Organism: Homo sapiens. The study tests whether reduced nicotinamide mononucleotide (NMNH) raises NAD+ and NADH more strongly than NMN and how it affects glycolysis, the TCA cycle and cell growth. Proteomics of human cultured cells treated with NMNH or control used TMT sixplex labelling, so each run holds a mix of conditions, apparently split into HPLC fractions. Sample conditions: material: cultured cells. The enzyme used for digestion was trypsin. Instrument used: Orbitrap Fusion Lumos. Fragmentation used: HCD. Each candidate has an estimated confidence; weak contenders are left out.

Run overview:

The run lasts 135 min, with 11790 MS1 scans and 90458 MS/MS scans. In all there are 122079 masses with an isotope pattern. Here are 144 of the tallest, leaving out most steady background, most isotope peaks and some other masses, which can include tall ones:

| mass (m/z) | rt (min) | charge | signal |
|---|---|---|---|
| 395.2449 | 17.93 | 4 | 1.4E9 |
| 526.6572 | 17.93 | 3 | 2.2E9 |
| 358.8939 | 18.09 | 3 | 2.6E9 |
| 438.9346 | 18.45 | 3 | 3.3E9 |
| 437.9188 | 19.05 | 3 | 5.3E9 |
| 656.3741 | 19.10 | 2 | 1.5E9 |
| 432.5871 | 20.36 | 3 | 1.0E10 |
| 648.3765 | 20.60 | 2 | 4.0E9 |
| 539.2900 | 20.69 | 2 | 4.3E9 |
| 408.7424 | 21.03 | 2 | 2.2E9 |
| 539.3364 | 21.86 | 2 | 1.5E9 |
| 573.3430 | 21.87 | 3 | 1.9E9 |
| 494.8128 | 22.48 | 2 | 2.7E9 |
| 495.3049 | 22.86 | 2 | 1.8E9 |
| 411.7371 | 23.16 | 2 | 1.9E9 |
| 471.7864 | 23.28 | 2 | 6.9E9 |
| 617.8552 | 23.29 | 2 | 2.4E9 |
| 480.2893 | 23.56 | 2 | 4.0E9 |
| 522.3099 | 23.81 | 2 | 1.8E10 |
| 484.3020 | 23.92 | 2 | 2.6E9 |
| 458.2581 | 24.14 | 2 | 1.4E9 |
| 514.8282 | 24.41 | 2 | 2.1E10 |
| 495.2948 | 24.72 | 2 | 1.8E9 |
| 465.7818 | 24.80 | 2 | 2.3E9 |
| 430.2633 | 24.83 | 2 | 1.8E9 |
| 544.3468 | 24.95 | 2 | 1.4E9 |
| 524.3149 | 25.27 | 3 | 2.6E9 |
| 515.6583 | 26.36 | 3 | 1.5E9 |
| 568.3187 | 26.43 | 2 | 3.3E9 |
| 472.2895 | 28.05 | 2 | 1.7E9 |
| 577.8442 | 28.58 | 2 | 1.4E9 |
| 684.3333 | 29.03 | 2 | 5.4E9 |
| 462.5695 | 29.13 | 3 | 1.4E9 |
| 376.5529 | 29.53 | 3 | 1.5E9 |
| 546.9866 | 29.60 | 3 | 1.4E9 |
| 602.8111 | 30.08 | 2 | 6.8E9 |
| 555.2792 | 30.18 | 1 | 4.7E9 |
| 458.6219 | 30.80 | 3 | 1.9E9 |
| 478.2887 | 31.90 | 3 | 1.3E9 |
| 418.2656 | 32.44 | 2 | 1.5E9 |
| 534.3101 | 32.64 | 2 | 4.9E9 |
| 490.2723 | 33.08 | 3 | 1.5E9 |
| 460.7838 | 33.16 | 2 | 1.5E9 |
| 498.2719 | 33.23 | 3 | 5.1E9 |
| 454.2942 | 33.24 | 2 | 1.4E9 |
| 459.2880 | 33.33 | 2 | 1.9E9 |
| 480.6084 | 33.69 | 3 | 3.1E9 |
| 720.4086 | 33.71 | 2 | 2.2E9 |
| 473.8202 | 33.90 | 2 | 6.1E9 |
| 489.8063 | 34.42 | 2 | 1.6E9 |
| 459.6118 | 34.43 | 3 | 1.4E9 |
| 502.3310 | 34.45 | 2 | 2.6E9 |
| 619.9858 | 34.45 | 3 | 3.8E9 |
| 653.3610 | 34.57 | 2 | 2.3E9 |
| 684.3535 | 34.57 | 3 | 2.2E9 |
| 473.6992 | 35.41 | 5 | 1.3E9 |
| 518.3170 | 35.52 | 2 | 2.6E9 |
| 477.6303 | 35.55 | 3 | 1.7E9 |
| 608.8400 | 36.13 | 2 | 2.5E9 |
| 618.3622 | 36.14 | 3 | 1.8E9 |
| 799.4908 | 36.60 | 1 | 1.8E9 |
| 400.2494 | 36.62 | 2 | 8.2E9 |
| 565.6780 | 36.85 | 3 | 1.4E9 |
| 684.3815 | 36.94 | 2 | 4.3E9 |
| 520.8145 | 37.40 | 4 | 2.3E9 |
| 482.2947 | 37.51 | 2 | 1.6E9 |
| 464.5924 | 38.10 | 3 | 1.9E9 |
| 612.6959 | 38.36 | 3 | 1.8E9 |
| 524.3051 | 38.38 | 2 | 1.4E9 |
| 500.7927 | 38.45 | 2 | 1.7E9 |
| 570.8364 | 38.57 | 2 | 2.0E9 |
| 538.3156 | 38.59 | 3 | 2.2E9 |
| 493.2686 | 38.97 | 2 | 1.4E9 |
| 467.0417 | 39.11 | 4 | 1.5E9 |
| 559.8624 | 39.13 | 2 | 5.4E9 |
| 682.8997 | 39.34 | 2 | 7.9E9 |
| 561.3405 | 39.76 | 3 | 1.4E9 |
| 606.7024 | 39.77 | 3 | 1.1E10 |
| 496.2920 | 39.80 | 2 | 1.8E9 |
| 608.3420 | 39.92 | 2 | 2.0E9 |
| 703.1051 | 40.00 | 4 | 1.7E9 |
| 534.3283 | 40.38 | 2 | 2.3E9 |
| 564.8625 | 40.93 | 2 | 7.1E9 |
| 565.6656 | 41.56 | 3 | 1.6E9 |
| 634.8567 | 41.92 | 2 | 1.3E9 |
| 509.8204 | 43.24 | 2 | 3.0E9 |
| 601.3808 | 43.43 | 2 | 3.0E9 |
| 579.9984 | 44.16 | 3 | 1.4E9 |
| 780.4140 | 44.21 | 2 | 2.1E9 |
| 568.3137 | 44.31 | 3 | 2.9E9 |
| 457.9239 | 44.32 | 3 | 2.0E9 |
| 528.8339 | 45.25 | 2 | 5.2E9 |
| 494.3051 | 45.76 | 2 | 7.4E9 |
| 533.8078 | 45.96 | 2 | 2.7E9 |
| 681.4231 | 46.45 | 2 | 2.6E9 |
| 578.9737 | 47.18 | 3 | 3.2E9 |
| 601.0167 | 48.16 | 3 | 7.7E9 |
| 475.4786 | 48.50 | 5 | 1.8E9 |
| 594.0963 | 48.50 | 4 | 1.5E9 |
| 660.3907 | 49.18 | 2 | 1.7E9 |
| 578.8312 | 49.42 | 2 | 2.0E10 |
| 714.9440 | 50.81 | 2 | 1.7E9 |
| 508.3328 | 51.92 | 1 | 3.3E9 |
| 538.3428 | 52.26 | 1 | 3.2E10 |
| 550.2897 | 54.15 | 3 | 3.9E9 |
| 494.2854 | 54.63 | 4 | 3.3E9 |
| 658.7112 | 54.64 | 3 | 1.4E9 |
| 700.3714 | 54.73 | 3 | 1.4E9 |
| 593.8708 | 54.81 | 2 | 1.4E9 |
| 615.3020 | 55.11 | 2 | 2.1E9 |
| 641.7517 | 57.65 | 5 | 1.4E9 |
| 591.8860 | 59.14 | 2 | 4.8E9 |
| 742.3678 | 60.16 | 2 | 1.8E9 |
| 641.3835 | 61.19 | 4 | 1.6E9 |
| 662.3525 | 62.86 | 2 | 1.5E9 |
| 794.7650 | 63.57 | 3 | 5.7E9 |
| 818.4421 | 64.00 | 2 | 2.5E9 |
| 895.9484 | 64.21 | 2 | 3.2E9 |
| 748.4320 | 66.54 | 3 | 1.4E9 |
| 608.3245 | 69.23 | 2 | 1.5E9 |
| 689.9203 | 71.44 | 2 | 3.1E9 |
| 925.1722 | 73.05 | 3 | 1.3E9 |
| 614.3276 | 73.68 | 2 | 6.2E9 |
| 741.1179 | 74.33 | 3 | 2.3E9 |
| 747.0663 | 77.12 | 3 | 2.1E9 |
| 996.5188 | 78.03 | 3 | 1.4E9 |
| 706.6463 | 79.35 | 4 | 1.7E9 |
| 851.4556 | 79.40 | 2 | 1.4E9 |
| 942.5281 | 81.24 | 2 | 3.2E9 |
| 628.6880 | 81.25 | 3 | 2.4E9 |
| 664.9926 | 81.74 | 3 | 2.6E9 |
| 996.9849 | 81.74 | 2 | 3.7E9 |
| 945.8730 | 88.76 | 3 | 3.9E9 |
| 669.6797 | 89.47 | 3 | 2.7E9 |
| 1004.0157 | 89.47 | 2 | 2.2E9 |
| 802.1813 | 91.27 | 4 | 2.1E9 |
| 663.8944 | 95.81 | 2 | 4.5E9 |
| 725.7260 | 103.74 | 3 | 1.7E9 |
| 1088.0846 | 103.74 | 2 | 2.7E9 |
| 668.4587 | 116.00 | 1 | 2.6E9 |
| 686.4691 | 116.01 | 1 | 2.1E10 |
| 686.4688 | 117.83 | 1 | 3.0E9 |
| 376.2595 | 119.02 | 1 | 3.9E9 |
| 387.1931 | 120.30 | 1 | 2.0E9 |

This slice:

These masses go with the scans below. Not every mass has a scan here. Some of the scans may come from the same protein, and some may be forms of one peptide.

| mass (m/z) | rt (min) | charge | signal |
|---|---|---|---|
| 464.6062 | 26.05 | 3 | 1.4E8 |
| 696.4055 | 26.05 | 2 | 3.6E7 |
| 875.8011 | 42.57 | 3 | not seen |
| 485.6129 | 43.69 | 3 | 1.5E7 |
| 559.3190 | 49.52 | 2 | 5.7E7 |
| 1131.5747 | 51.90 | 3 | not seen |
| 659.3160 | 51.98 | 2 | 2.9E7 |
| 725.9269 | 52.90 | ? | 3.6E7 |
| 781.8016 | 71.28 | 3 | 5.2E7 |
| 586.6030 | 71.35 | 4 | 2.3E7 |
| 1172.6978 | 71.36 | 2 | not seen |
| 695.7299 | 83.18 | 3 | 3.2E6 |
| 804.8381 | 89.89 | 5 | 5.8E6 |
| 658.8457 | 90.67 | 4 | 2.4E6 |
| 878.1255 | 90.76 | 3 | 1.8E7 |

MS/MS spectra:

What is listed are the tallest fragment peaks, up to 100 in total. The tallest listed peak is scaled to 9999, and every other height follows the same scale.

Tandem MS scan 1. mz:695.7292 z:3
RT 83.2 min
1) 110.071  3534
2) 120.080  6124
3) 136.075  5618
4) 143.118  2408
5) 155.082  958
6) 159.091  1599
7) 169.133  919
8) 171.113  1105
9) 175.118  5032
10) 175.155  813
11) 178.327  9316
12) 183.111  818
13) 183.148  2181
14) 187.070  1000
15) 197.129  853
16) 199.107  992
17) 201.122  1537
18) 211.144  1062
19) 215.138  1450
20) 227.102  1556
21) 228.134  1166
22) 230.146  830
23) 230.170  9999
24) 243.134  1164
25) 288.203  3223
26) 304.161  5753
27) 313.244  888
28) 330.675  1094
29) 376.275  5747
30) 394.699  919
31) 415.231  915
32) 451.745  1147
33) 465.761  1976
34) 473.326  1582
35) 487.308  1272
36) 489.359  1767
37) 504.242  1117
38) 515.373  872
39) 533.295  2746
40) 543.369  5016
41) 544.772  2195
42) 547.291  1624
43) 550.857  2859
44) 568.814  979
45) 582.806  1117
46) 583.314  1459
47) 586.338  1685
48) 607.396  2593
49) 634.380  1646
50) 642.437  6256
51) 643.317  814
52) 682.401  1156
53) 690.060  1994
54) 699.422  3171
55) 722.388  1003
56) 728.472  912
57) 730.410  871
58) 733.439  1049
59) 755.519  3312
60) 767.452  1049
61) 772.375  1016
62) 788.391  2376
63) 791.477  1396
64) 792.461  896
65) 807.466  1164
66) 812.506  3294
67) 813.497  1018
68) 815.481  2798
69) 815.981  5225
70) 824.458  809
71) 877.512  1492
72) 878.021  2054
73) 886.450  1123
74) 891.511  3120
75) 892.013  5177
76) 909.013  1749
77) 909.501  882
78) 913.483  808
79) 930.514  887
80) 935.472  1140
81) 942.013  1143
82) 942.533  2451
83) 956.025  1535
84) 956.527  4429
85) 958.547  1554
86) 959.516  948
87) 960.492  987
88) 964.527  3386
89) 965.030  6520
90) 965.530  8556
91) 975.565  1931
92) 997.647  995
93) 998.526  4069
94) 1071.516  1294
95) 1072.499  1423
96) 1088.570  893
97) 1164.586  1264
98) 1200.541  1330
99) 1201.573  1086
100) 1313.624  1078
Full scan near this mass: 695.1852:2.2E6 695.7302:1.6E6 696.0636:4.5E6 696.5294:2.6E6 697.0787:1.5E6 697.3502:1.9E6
Sequence: [+229.1629]-K[+72.0211]LVILEGELERAEER (confidence 75%); other (confidence 25%)
Protein: Tropomyosin alpha-4 chain (TPM4, P67936), if the peptide is right
Peaks accounted for: [(175.118, "y(1)"), (304.161, "y(2)"), (504.242, "y(4)"), (330.675, "y(5)^2+"), (451.745, "y(7)^2+"), (544.772, "y(9)^2+"), (543.369, "b(2)"), (642.437, "b(3)"), (755.519, "b(4)"), (997.647, "b(6)"), (791.477, "b(11)^2+"), (891.511, "b(13)^2+"), (956.025, "b(14)^2+"), (643.317, "y(5)-NH3"), (1071.516, "y(9)-NH3"), (1200.541, "y(10)-NH3"), (1313.624, "y(11)-NH3"), (515.373, "a(2)"), (690.060, "precursor-NH3^3+"), (230.170, "whole tag"), (892.013, "b(13)^2+ iso1")]

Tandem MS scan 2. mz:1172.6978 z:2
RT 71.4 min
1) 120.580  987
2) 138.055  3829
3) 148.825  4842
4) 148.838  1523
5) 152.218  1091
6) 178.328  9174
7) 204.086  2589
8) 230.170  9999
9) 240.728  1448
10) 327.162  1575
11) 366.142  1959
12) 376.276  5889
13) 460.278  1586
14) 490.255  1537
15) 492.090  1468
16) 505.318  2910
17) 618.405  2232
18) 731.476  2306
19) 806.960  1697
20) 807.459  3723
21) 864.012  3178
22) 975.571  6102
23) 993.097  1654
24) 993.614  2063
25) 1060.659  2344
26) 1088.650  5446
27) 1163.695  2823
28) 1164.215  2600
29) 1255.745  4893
Sequence: [+229.1629]-EMQK[+229.1629]LPEAVQLIEK[+229.1629] at M+1 (confidence 99%)
Protein: Gamma-soluble NSF attachment protein (NAPG, Q99747)
Peaks accounted for: [(376.276, "y(1)"), (505.318, "y(2)"), (618.405, "y(3)"), (1255.745, "y(9)"), (993.097, "y(13)^2+"), (490.255, "b(2)"), (975.571, "b(4)"), (1088.650, "b(5)"), (806.960, "b(10)^2+"), (1060.659, "a(5)"), (1163.695, "precursor-NH3^2+"), (230.170, "whole tag"), (807.459, "b(10)^2+ iso1")]

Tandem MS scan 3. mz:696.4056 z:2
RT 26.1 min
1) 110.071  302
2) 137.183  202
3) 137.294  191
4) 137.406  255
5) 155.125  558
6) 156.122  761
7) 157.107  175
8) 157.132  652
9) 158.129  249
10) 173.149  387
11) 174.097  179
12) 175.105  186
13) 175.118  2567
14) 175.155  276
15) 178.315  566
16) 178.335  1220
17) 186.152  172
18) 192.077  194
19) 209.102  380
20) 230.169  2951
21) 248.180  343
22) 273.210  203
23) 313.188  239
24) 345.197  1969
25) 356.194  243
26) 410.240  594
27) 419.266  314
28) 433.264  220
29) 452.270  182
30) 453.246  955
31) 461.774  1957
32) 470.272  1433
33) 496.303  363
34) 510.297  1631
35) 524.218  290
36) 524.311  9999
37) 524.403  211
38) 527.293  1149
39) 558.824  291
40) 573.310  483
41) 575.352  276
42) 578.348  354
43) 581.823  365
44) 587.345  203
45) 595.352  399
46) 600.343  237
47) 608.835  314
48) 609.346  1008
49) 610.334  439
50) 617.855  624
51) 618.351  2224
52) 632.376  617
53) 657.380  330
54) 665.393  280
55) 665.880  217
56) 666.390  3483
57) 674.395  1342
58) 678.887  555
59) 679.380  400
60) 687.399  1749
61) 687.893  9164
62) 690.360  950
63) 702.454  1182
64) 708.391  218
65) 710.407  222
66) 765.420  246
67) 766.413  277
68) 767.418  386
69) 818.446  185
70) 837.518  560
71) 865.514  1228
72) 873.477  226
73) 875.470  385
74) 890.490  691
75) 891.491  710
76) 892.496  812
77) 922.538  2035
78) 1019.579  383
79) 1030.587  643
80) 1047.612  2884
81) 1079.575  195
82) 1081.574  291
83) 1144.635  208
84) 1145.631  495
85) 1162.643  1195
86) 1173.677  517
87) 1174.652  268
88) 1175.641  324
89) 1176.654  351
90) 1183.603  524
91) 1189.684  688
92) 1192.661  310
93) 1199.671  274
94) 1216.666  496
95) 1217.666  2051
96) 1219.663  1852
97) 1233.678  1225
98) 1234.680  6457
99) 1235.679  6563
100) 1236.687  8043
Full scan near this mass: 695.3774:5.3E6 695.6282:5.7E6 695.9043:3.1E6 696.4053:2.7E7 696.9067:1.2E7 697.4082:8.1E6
Sequence: [+229.1629]-DK[+229.1629]YGPPTR (confidence 99%)
Protein: Serine/arginine-rich splicing factor 4 (SRSF4, Q08170)
Peaks accounted for: [(175.118, "y(1)"), (470.272, "y(4)"), (527.293, "y(5)"), (690.360, "y(6)"), (1047.612, "y(7)"), (524.311, "y(7)^2+"), (345.197, "b(1)"), (702.454, "b(2)"), (865.514, "b(3)"), (922.538, "b(4)"), (461.774, "b(4)^2+"), (1019.579, "b(5)"), (510.297, "b(5)^2+"), (558.824, "b(6)^2+"), (609.346, "b(7)^2+"), (157.107, "y(1)-H2O"), (356.194, "y(3)-NH3"), (453.246, "y(4)-NH3"), (1030.587, "y(7)-NH3"), (1199.671, "b(7)-H2O"), (600.343, "b(7)-H2O^2+"), (837.518, "a(3)"), (687.399, "precursor-H2O^2+"), (687.893, "precursor-NH3^2+"), (578.348, "int(K[+229.1629]YG)"), (230.169, "whole tag")]

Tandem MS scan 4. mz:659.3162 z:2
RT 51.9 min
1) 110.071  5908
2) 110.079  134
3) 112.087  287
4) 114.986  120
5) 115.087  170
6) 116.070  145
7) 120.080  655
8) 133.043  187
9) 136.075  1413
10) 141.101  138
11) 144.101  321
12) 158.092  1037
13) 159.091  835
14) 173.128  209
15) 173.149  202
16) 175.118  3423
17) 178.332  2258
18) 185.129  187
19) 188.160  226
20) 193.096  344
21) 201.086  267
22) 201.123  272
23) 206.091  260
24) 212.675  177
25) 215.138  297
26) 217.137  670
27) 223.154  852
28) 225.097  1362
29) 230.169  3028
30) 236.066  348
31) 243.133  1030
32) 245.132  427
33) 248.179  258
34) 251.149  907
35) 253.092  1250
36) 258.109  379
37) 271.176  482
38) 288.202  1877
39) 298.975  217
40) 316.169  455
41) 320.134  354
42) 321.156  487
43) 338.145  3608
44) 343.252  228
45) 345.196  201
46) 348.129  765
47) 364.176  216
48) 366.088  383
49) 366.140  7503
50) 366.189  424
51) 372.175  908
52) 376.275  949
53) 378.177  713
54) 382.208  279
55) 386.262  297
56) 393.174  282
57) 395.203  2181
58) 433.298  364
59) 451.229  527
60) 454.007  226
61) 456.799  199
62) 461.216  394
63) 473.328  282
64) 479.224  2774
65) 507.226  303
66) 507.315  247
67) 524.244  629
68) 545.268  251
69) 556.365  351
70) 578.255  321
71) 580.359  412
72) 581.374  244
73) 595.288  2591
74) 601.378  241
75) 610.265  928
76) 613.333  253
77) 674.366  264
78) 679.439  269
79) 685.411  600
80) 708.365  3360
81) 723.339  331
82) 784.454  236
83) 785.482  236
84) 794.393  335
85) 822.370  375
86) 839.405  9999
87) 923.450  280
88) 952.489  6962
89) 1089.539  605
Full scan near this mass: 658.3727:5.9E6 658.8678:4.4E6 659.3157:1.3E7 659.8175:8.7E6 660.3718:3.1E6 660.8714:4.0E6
Sequence: [+42.0106]-ADHLMLAEGYR (confidence 99%)
Protein: Cbp/p300-interacting transactivator 4 (CITED4, Q96RK1)
Peaks accounted for: [(175.118, "y(1)"), (395.203, "y(3)"), (524.244, "y(4)"), (595.288, "y(5)"), (708.365, "y(6)"), (839.405, "y(7)"), (952.489, "y(8)"), (1089.539, "y(9)"), (366.140, "b(3)"), (479.224, "b(4)"), (610.265, "b(5)"), (723.339, "b(6)"), (794.393, "b(7)"), (158.092, "y(1)-NH3"), (321.156, "y(2)-NH3"), (378.177, "y(3)-NH3"), (578.255, "y(5)-NH3"), (822.370, "y(7)-NH3"), (348.129, "b(3)-H2O"), (461.216, "b(4)-H2O"), (201.086, "a(2)"), (338.145, "a(3)"), (451.229, "a(4)"), (185.129, "int(LA)"), (217.137, "int(LM-CO)"), (223.154, "int(HL-CO)"), (225.097, "int(DH-CO)"), (245.132, "int(LM)"), (251.149, "int(HL)"), (253.092, "int(DH)"), (258.109, "int(AEG)"), (316.169, "int(MLA)"), (110.071, "immonium H"), (112.087, "immonium R-NH3"), (136.075, "immonium Y")]

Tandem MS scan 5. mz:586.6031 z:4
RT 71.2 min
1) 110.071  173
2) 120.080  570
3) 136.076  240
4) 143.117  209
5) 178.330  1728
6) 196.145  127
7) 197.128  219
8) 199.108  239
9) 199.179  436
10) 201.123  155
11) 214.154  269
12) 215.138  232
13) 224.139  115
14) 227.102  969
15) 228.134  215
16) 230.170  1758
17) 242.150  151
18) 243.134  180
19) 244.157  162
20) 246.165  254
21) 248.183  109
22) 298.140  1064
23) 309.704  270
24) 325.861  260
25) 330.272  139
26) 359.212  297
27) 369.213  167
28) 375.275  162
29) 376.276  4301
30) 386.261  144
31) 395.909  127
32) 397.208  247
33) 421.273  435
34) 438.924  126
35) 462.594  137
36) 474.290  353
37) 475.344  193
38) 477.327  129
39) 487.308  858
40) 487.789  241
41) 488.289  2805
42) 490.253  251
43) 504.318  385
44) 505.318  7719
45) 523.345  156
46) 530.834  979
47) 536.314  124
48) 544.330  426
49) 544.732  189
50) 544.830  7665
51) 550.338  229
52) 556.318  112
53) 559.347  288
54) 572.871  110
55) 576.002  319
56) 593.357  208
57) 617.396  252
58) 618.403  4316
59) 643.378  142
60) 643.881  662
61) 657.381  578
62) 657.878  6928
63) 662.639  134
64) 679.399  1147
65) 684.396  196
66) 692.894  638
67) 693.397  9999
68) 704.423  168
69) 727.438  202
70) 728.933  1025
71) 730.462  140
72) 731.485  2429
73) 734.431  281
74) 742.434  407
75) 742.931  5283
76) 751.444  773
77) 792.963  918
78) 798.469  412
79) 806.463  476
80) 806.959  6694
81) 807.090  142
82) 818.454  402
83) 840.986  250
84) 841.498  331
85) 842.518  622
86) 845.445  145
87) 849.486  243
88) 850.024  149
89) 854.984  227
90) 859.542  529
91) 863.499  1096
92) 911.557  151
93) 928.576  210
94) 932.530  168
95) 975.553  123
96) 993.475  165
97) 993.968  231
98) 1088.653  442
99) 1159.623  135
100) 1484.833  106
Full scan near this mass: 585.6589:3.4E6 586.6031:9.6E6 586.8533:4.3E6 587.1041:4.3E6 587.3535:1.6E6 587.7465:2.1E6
Sequence: [+229.1629]-EMQK[+229.1629]LPEAVQLIEK[+229.1629] (confidence 99%)
Protein: Gamma-soluble NSF attachment protein (NAPG, Q99747)
Peaks accounted for: [(376.276, "y(1)"), (505.318, "y(2)"), (618.403, "y(3)"), (309.704, "y(3)^2+"), (731.485, "y(4)"), (859.542, "y(5)"), (359.212, "b(1)"), (490.253, "b(2)"), (488.289, "b(4)^2+"), (1088.653, "b(5)"), (544.830, "b(5)^2+"), (593.357, "b(6)^2+"), (657.878, "b(7)^2+"), (693.397, "b(8)^2+"), (742.931, "b(9)^2+"), (806.959, "b(10)^2+"), (863.499, "b(11)^2+"), (487.308, "y(2)-H2O"), (244.157, "y(2)-H2O^2+"), (842.518, "y(5)-NH3"), (421.273, "y(5)-H2O^2+"), (536.314, "b(5)-NH3^2+"), (684.396, "b(8)-H2O^2+"), (854.984, "b(11)-NH3^2+"), (199.108, "int(PE-CO)"), (214.154, "int(QL-CO)"), (215.138, "int(IE-CO)"), (227.102, "int(PE)"), (228.134, "int(VQ)"), (242.150, "int(QL)"), (243.134, "int(IE)"), (298.140, "int(PEA)"), (397.208, "int(PEAV)"), (230.170, "whole tag")]

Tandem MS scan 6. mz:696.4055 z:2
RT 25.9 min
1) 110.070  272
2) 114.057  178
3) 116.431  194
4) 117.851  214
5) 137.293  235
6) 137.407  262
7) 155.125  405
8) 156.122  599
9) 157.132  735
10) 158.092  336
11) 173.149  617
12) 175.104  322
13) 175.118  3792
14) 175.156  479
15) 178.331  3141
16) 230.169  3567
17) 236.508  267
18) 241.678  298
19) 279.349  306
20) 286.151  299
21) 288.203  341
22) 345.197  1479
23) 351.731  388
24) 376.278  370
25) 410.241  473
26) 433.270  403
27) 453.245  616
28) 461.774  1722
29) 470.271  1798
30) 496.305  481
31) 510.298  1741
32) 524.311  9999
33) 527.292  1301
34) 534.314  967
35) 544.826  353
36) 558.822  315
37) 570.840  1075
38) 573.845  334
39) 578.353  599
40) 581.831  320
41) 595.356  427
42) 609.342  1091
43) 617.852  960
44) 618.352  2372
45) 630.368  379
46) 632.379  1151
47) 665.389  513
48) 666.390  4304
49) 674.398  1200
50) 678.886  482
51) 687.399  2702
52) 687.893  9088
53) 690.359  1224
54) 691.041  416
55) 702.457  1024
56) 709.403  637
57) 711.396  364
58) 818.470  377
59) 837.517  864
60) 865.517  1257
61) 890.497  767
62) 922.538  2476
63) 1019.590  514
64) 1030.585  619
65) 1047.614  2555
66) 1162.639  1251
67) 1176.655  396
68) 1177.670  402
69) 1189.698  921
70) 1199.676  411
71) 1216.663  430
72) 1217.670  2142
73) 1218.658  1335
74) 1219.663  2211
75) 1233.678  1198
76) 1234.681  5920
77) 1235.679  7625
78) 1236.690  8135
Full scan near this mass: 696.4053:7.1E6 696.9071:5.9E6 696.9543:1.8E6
The same precursor as scan 3 and at about the same time. Shared peaks include scan 3's b(6)^2+, b(7)^2+, y(1), y(4), y(5), y(6), y(7) and y(7)^2+.
Sequence: [+229.1629]-DK[+229.1629]YGPPTR (confidence 99%)
Protein: Serine/arginine-rich splicing factor 4 (SRSF4, Q08170)
Peaks accounted for: [(175.118, "y(1)"), (470.271, "y(4)"), (527.292, "y(5)"), (690.359, "y(6)"), (1047.614, "y(7)"), (524.311, "y(7)^2+"), (345.197, "b(1)"), (702.457, "b(2)"), (865.517, "b(3)"), (922.538, "b(4)"), (461.774, "b(4)^2+"), (1019.590, "b(5)"), (510.298, "b(5)^2+"), (558.822, "b(6)^2+"), (609.342, "b(7)^2+"), (158.092, "y(1)-NH3"), (453.245, "y(4)-NH3"), (1030.585, "y(7)-NH3"), (1199.676, "b(7)-H2O"), (837.517, "a(3)"), (687.399, "precursor-H2O^2+"), (687.893, "precursor-NH3^2+"), (578.353, "int(K[+229.1629]YG)"), (230.169, "whole tag")]

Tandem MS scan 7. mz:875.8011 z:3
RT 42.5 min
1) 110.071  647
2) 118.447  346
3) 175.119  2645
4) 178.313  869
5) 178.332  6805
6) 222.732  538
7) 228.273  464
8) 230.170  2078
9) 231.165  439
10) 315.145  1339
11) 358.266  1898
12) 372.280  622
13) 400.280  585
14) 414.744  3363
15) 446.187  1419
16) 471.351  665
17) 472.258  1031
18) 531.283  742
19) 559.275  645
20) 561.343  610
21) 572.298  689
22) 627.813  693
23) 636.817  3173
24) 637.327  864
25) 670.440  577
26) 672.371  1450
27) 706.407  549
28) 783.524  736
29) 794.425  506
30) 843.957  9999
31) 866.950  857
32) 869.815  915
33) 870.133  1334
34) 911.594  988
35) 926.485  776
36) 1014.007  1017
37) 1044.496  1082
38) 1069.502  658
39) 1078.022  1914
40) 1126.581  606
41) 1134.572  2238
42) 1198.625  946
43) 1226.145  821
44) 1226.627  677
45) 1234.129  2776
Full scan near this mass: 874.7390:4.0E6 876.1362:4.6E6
Sequence: K[+229.1629]IQALQQQADEAEDRAQGLQR (confidence 75%); [+229.1629]-KIQALQQQADEAEDRAQGLQR (confidence 20%)
The peaks do not settle the modification site.
Protein: Tropomyosin alpha-4 chain (TPM4, P67936)
Peaks accounted for (first sequence): [(175.119, "y(1)"), (672.371, "y(6)"), (414.744, "y(7)^2+"), (472.258, "y(8)^2+"), (572.298, "y(10)^2+"), (636.817, "y(11)^2+"), (1014.007, "y(18)^2+"), (1078.022, "y(19)^2+"), (1134.572, "y(20)^2+"), (471.351, "b(2)"), (670.440, "b(4)"), (783.524, "b(5)"), (911.594, "b(6)"), (1226.145, "b(20)^2+"), (926.485, "y(8)-NH3"), (1126.581, "y(10)-NH3"), (627.813, "y(11)-H2O^2+"), (1069.502, "y(19)-NH3^2+"), (869.815, "precursor-H2O^3+"), (870.133, "precursor-NH3^3+"), (230.170, "whole tag")]

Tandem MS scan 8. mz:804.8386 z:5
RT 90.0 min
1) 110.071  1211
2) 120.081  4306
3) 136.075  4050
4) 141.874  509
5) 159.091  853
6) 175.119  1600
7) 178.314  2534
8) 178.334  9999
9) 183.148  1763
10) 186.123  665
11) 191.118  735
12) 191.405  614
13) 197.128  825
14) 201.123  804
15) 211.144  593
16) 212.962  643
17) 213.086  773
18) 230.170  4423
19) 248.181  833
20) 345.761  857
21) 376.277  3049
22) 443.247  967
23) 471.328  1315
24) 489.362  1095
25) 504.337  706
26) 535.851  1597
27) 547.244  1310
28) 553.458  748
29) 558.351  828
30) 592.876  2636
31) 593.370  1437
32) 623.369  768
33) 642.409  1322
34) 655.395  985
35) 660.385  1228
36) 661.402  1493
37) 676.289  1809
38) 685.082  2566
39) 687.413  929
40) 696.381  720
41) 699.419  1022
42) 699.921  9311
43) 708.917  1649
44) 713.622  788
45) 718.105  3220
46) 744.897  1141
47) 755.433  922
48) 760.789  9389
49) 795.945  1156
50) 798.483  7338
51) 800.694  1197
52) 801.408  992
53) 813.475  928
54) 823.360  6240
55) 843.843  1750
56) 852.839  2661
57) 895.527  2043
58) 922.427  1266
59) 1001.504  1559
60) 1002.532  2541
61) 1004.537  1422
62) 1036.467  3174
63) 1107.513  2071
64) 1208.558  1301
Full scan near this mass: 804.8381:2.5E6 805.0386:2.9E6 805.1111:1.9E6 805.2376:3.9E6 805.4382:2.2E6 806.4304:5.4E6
Sequence: [+229.1629]-AGK[+229.1629]LIENVDPEK[+229.1629]AVQLYQQTANVFENEER (confidence 99%)
Protein: Gamma-soluble NSF attachment protein (NAPG, Q99747)
Peaks accounted for: [(175.119, "y(1)"), (547.244, "y(4)"), (676.289, "y(5)"), (823.360, "y(6)"), (922.427, "y(7)"), (1036.467, "y(8)"), (1107.513, "y(9)"), (1208.558, "y(10)"), (471.328, "b(5)^2+"), (535.851, "b(6)^2+"), (592.876, "b(7)^2+"), (642.409, "b(8)^2+"), (699.921, "b(9)^2+"), (661.402, "b(12)^3+"), (685.082, "b(13)^3+"), (718.105, "b(14)^3+"), (760.789, "b(15)^3+"), (798.483, "b(16)^3+"), (852.839, "b(17)^3+"), (895.527, "b(18)^3+"), (213.086, "int(DP)"), (655.395, "int(PEK[+229.1629]A)"), (120.081, "immonium F"), (136.075, "immonium Y"), (230.170, "whole tag")]

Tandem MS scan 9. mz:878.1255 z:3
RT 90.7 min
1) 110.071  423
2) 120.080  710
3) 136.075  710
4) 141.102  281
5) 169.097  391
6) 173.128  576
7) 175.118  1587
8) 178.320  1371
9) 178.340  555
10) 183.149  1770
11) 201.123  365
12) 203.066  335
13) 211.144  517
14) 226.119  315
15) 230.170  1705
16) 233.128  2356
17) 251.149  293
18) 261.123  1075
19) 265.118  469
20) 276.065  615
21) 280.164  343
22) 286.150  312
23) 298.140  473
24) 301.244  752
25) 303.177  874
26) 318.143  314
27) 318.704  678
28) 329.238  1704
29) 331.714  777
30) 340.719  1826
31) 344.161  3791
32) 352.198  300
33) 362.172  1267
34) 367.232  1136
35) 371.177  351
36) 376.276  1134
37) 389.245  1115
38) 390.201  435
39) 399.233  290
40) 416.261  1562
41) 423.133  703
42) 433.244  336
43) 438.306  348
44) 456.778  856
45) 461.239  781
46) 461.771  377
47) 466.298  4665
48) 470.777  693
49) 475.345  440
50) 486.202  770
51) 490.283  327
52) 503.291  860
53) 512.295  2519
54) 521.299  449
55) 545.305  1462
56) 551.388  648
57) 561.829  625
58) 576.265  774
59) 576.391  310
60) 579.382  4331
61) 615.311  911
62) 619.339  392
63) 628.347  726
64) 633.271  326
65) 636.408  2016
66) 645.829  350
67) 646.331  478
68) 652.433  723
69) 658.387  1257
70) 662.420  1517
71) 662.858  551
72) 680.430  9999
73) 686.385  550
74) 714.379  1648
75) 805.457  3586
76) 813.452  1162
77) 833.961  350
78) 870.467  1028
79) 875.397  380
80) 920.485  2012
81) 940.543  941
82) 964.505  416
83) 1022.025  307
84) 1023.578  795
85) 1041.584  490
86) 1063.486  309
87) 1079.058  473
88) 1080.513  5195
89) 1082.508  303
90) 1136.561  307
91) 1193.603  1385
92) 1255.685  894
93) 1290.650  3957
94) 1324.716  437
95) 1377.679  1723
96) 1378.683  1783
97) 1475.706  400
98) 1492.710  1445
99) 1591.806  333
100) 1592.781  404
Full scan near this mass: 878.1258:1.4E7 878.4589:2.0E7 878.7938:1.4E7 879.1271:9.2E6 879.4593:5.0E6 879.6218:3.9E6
Sequence: [+229.1629]-VHLTPYTVDSPIC[+57.0215]DFLELQR (confidence 99%)
Protein: Cell cycle and apoptosis regulator protein 2 (CCAR2, Q8N163)
Peaks accounted for: [(175.118, "y(1)"), (303.177, "y(2)"), (416.261, "y(3)"), (545.305, "y(4)"), (658.387, "y(5)"), (805.457, "y(6)"), (920.485, "y(7)"), (1080.513, "y(8)"), (1193.603, "y(9)"), (1290.650, "y(10)"), (645.829, "y(10)^2+"), (1377.679, "y(11)"), (1492.710, "y(12)"), (329.238, "b(1)"), (466.298, "b(2)"), (579.382, "b(3)"), (680.430, "b(4)"), (340.719, "b(4)^2+"), (389.245, "b(5)^2+"), (940.543, "b(6)"), (470.777, "b(6)^2+"), (1041.584, "b(7)"), (521.299, "b(7)^2+"), (1255.685, "b(9)"), (628.347, "b(9)^2+"), (286.150, "y(2)-NH3"), (399.233, "y(3)-NH3"), (1063.486, "y(8)-NH3"), (662.420, "b(4)-H2O"), (331.714, "b(4)-H2O^2+"), (461.771, "b(6)-H2O^2+"), (1023.578, "b(7)-H2O"), (512.295, "b(7)-H2O^2+"), (561.829, "b(8)-H2O^2+"), (619.339, "b(9)-H2O^2+"), (1324.716, "b(10)-H2O"), (662.858, "b(10)-H2O^2+"), (301.244, "a(1)"), (438.306, "a(2)"), (551.388, "a(3)"), (652.433, "a(4)"), (173.128, "int(TV-CO)"), (183.149, "int(PI-CO)"), (201.123, "int(TV)"), (203.066, "int(DS)"), (211.144, "int(PI)"), (233.128, "int(PY-CO)"), (251.149, "int(HL)"), (261.123, "int(PY)"), (265.118, "int(YT)"), (276.065, "int(C[+57.0215]D)"), (344.161, "int(TPY-H2O)"), (352.198, "int(HLT)"), (362.172, "int(TPY)"), (371.177, "int(PIC[+57.0215])"), (390.201, "int(FLE)"), (423.133, "int(C[+57.0215]DF)"), (461.239, "int(PYTV)"), (486.202, "int(PIC[+57.0215]D)"), (576.265, "int(PYTVD)"), (633.271, "int(PIC[+57.0215]DF)"), (110.071, "immonium H"), (120.080, "immonium F"), (136.075, "immonium Y"), (230.170, "whole tag"), (646.331, "y(10)^2+ iso1"), (1378.683, "y(11) iso1")]

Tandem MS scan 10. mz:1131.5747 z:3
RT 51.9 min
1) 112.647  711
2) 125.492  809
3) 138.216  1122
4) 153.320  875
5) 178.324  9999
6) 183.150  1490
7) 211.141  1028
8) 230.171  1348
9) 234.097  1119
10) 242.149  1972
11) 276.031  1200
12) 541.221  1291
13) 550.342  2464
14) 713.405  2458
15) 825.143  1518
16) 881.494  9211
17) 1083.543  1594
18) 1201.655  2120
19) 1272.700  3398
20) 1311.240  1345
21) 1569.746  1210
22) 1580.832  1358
Sequence: IQVSSEK[+229.1629]EAAPDAGAEPITADSDPAYSSK[+229.1629] (confidence 90%)
Protein: Cell cycle and apoptosis regulator protein 2 (CCAR2, Q8N163)
Peaks accounted for: [(550.342, "y(3)"), (713.405, "y(4)"), (881.494, "y(6)"), (1083.543, "y(8)"), (242.149, "b(2)"), (1201.655, "b(9)"), (1272.700, "b(10)"), (230.171, "whole tag")]

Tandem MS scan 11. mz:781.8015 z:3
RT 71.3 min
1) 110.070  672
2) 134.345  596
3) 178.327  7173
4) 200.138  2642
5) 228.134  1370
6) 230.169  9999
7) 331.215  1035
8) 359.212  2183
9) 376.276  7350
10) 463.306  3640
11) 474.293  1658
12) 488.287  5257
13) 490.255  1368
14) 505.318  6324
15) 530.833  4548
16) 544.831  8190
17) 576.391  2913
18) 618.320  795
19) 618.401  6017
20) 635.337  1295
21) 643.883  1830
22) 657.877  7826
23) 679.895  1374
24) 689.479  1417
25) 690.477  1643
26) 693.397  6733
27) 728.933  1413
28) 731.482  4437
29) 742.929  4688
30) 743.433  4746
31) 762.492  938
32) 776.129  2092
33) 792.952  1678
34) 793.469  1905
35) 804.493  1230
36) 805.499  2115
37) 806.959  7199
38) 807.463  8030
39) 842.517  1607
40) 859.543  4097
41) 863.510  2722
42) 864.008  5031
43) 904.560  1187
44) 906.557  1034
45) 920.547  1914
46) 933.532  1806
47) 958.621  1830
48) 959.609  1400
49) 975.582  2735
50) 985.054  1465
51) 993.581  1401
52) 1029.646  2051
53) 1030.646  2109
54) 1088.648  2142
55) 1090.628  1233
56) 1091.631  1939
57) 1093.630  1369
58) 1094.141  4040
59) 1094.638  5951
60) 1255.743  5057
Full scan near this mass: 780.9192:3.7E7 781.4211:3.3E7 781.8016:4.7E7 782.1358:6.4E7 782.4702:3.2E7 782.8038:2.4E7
Same neutral mass as scan 5, in a different charge state and at about the same time. The peaks in common include scan 5's b(9)^2+, b(10)^2+, b(11)^2+, y(1), y(2), y(3), y(4) and y(5).
Sequence: [+229.1629]-EMQK[+229.1629]LPEAVQLIEK[+229.1629] (confidence 99%)
Protein: Gamma-soluble NSF attachment protein (NAPG, Q99747)
Peaks accounted for: [(376.276, "y(1)"), (505.318, "y(2)"), (618.401, "y(3)"), (731.482, "y(4)"), (859.543, "y(5)"), (958.621, "y(6)"), (1029.646, "y(7)"), (1255.743, "y(9)"), (359.212, "b(1)"), (490.255, "b(2)"), (488.287, "b(4)^2+"), (1088.648, "b(5)"), (544.831, "b(5)^2+"), (657.877, "b(7)^2+"), (693.397, "b(8)^2+"), (742.929, "b(9)^2+"), (806.959, "b(10)^2+"), (863.510, "b(11)^2+"), (842.517, "y(5)-NH3"), (331.215, "a(1)"), (776.129, "precursor-NH3^3+"), (200.138, "int(VQ-CO)"), (228.134, "int(VQ)"), (230.169, "whole tag"), (743.433, "b(9)^2+ iso1"), (807.463, "b(10)^2+ iso1"), (864.008, "b(11)^2+ iso1"), (1030.646, "y(7) iso1")]

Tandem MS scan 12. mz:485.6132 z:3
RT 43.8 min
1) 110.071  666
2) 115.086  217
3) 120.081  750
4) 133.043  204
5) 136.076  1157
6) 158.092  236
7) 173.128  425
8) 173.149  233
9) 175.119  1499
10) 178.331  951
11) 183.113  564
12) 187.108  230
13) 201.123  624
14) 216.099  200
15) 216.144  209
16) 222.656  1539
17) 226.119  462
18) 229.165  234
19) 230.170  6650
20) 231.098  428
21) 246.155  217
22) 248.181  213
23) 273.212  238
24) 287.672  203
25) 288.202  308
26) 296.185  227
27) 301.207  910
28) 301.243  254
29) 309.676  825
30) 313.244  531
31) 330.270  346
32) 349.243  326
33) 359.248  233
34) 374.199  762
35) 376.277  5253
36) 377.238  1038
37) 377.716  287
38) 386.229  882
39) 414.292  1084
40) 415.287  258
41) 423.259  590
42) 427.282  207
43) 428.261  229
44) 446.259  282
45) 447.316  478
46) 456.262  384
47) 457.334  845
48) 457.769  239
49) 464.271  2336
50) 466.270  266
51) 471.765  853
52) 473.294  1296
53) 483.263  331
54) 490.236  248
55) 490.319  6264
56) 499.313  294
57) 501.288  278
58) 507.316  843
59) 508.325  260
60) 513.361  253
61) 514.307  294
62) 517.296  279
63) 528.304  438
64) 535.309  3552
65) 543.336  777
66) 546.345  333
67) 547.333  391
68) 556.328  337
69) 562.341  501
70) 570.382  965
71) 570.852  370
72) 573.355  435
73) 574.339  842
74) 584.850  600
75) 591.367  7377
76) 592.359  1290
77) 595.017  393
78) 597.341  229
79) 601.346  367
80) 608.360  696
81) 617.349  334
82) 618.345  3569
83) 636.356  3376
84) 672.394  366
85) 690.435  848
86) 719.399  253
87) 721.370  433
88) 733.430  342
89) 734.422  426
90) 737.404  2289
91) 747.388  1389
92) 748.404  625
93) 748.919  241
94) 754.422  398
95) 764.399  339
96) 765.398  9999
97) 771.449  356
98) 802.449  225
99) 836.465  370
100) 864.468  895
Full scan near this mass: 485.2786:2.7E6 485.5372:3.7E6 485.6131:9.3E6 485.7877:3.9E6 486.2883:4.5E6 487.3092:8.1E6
Sequence: [+229.1629]-FSATEVTNK[+229.1629] (confidence 99%)
Protein: Cell cycle and apoptosis regulator protein 2 (CCAR2, Q8N163)
Peaks accounted for: [(376.277, "y(1)"), (490.319, "y(2)"), (591.367, "y(3)"), (296.185, "y(3)^2+"), (690.435, "y(4)"), (377.238, "b(1)"), (464.271, "b(2)"), (535.309, "b(3)"), (636.356, "b(4)"), (765.398, "b(5)"), (864.468, "b(6)"), (359.248, "y(1)-NH3"), (473.294, "y(2)-NH3"), (573.355, "y(3)-H2O"), (574.339, "y(3)-NH3"), (287.672, "y(3)-NH3^2+"), (802.449, "y(5)-NH3"), (446.259, "b(2)-H2O"), (517.296, "b(3)-H2O"), (618.345, "b(4)-H2O"), (747.388, "b(5)-H2O"), (349.243, "a(1)"), (507.316, "a(3)"), (608.360, "a(4)"), (737.404, "a(5)"), (173.128, "int(VT-CO)"), (183.113, "int(VT-H2O)"), (201.123, "int(VT)"), (216.099, "int(TN)"), (231.098, "int(TE)"), (120.081, "immonium F"), (230.170, "whole tag")]

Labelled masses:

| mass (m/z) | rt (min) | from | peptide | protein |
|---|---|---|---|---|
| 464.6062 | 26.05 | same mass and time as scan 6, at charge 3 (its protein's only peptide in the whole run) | [+229.1629]-DK[+229.1629]YGPPTR | SRSF4 (rests on one peptide) |
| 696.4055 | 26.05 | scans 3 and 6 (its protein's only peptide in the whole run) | [+229.1629]-DK[+229.1629]YGPPTR | SRSF4 (rests on one peptide) |
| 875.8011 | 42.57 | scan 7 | K[+229.1629]IQALQQQADEAEDRAQGLQR (site uncertain) | TPM4 |
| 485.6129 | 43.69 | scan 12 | [+229.1629]-FSATEVTNK[+229.1629] | CCAR2 |
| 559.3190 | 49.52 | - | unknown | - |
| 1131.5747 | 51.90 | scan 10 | IQVSSEK[+229.1629]EAAPDAGAEPITADSDPAYSSK[+229.1629] | CCAR2 |
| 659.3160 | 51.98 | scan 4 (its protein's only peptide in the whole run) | [+42.0106]-ADHLMLAEGYR | CITED4 (rests on one peptide) |
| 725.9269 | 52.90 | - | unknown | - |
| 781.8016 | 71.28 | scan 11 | [+229.1629]-EMQK[+229.1629]LPEAVQLIEK[+229.1629] | NAPG |
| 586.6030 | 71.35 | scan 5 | [+229.1629]-EMQK[+229.1629]LPEAVQLIEK[+229.1629] | NAPG |
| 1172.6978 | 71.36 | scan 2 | [+229.1629]-EMQK[+229.1629]LPEAVQLIEK[+229.1629] at M+1 | NAPG |
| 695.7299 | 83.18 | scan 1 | [+229.1629]-K[+72.0211]LVILEGELERAEER (uncertain) | TPM4, if the peptide is right |
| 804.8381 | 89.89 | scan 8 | [+229.1629]-AGK[+229.1629]LIENVDPEK[+229.1629]AVQLYQQTANVFENEER | NAPG |
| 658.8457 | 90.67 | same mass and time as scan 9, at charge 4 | [+229.1629]-VHLTPYTVDSPIC[+57.0215]DFLELQR | CCAR2 |
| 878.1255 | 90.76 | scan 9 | [+229.1629]-VHLTPYTVDSPIC[+57.0215]DFLELQR | CCAR2 |

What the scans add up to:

- Scans 2, 5, 8 and 11: 2 peptides of Gamma-soluble NSF attachment protein (NAPG, Q99747). These scans cover residues 87-100 and 121-149 of its 312 residues.
- Scans 9, 10 and 12: 3 peptides of Cell cycle and apoptosis regulator protein 2 (CCAR2, Q8N163). These scans cover residues 226-245, 281-309 and 847-855 of its 923 residues.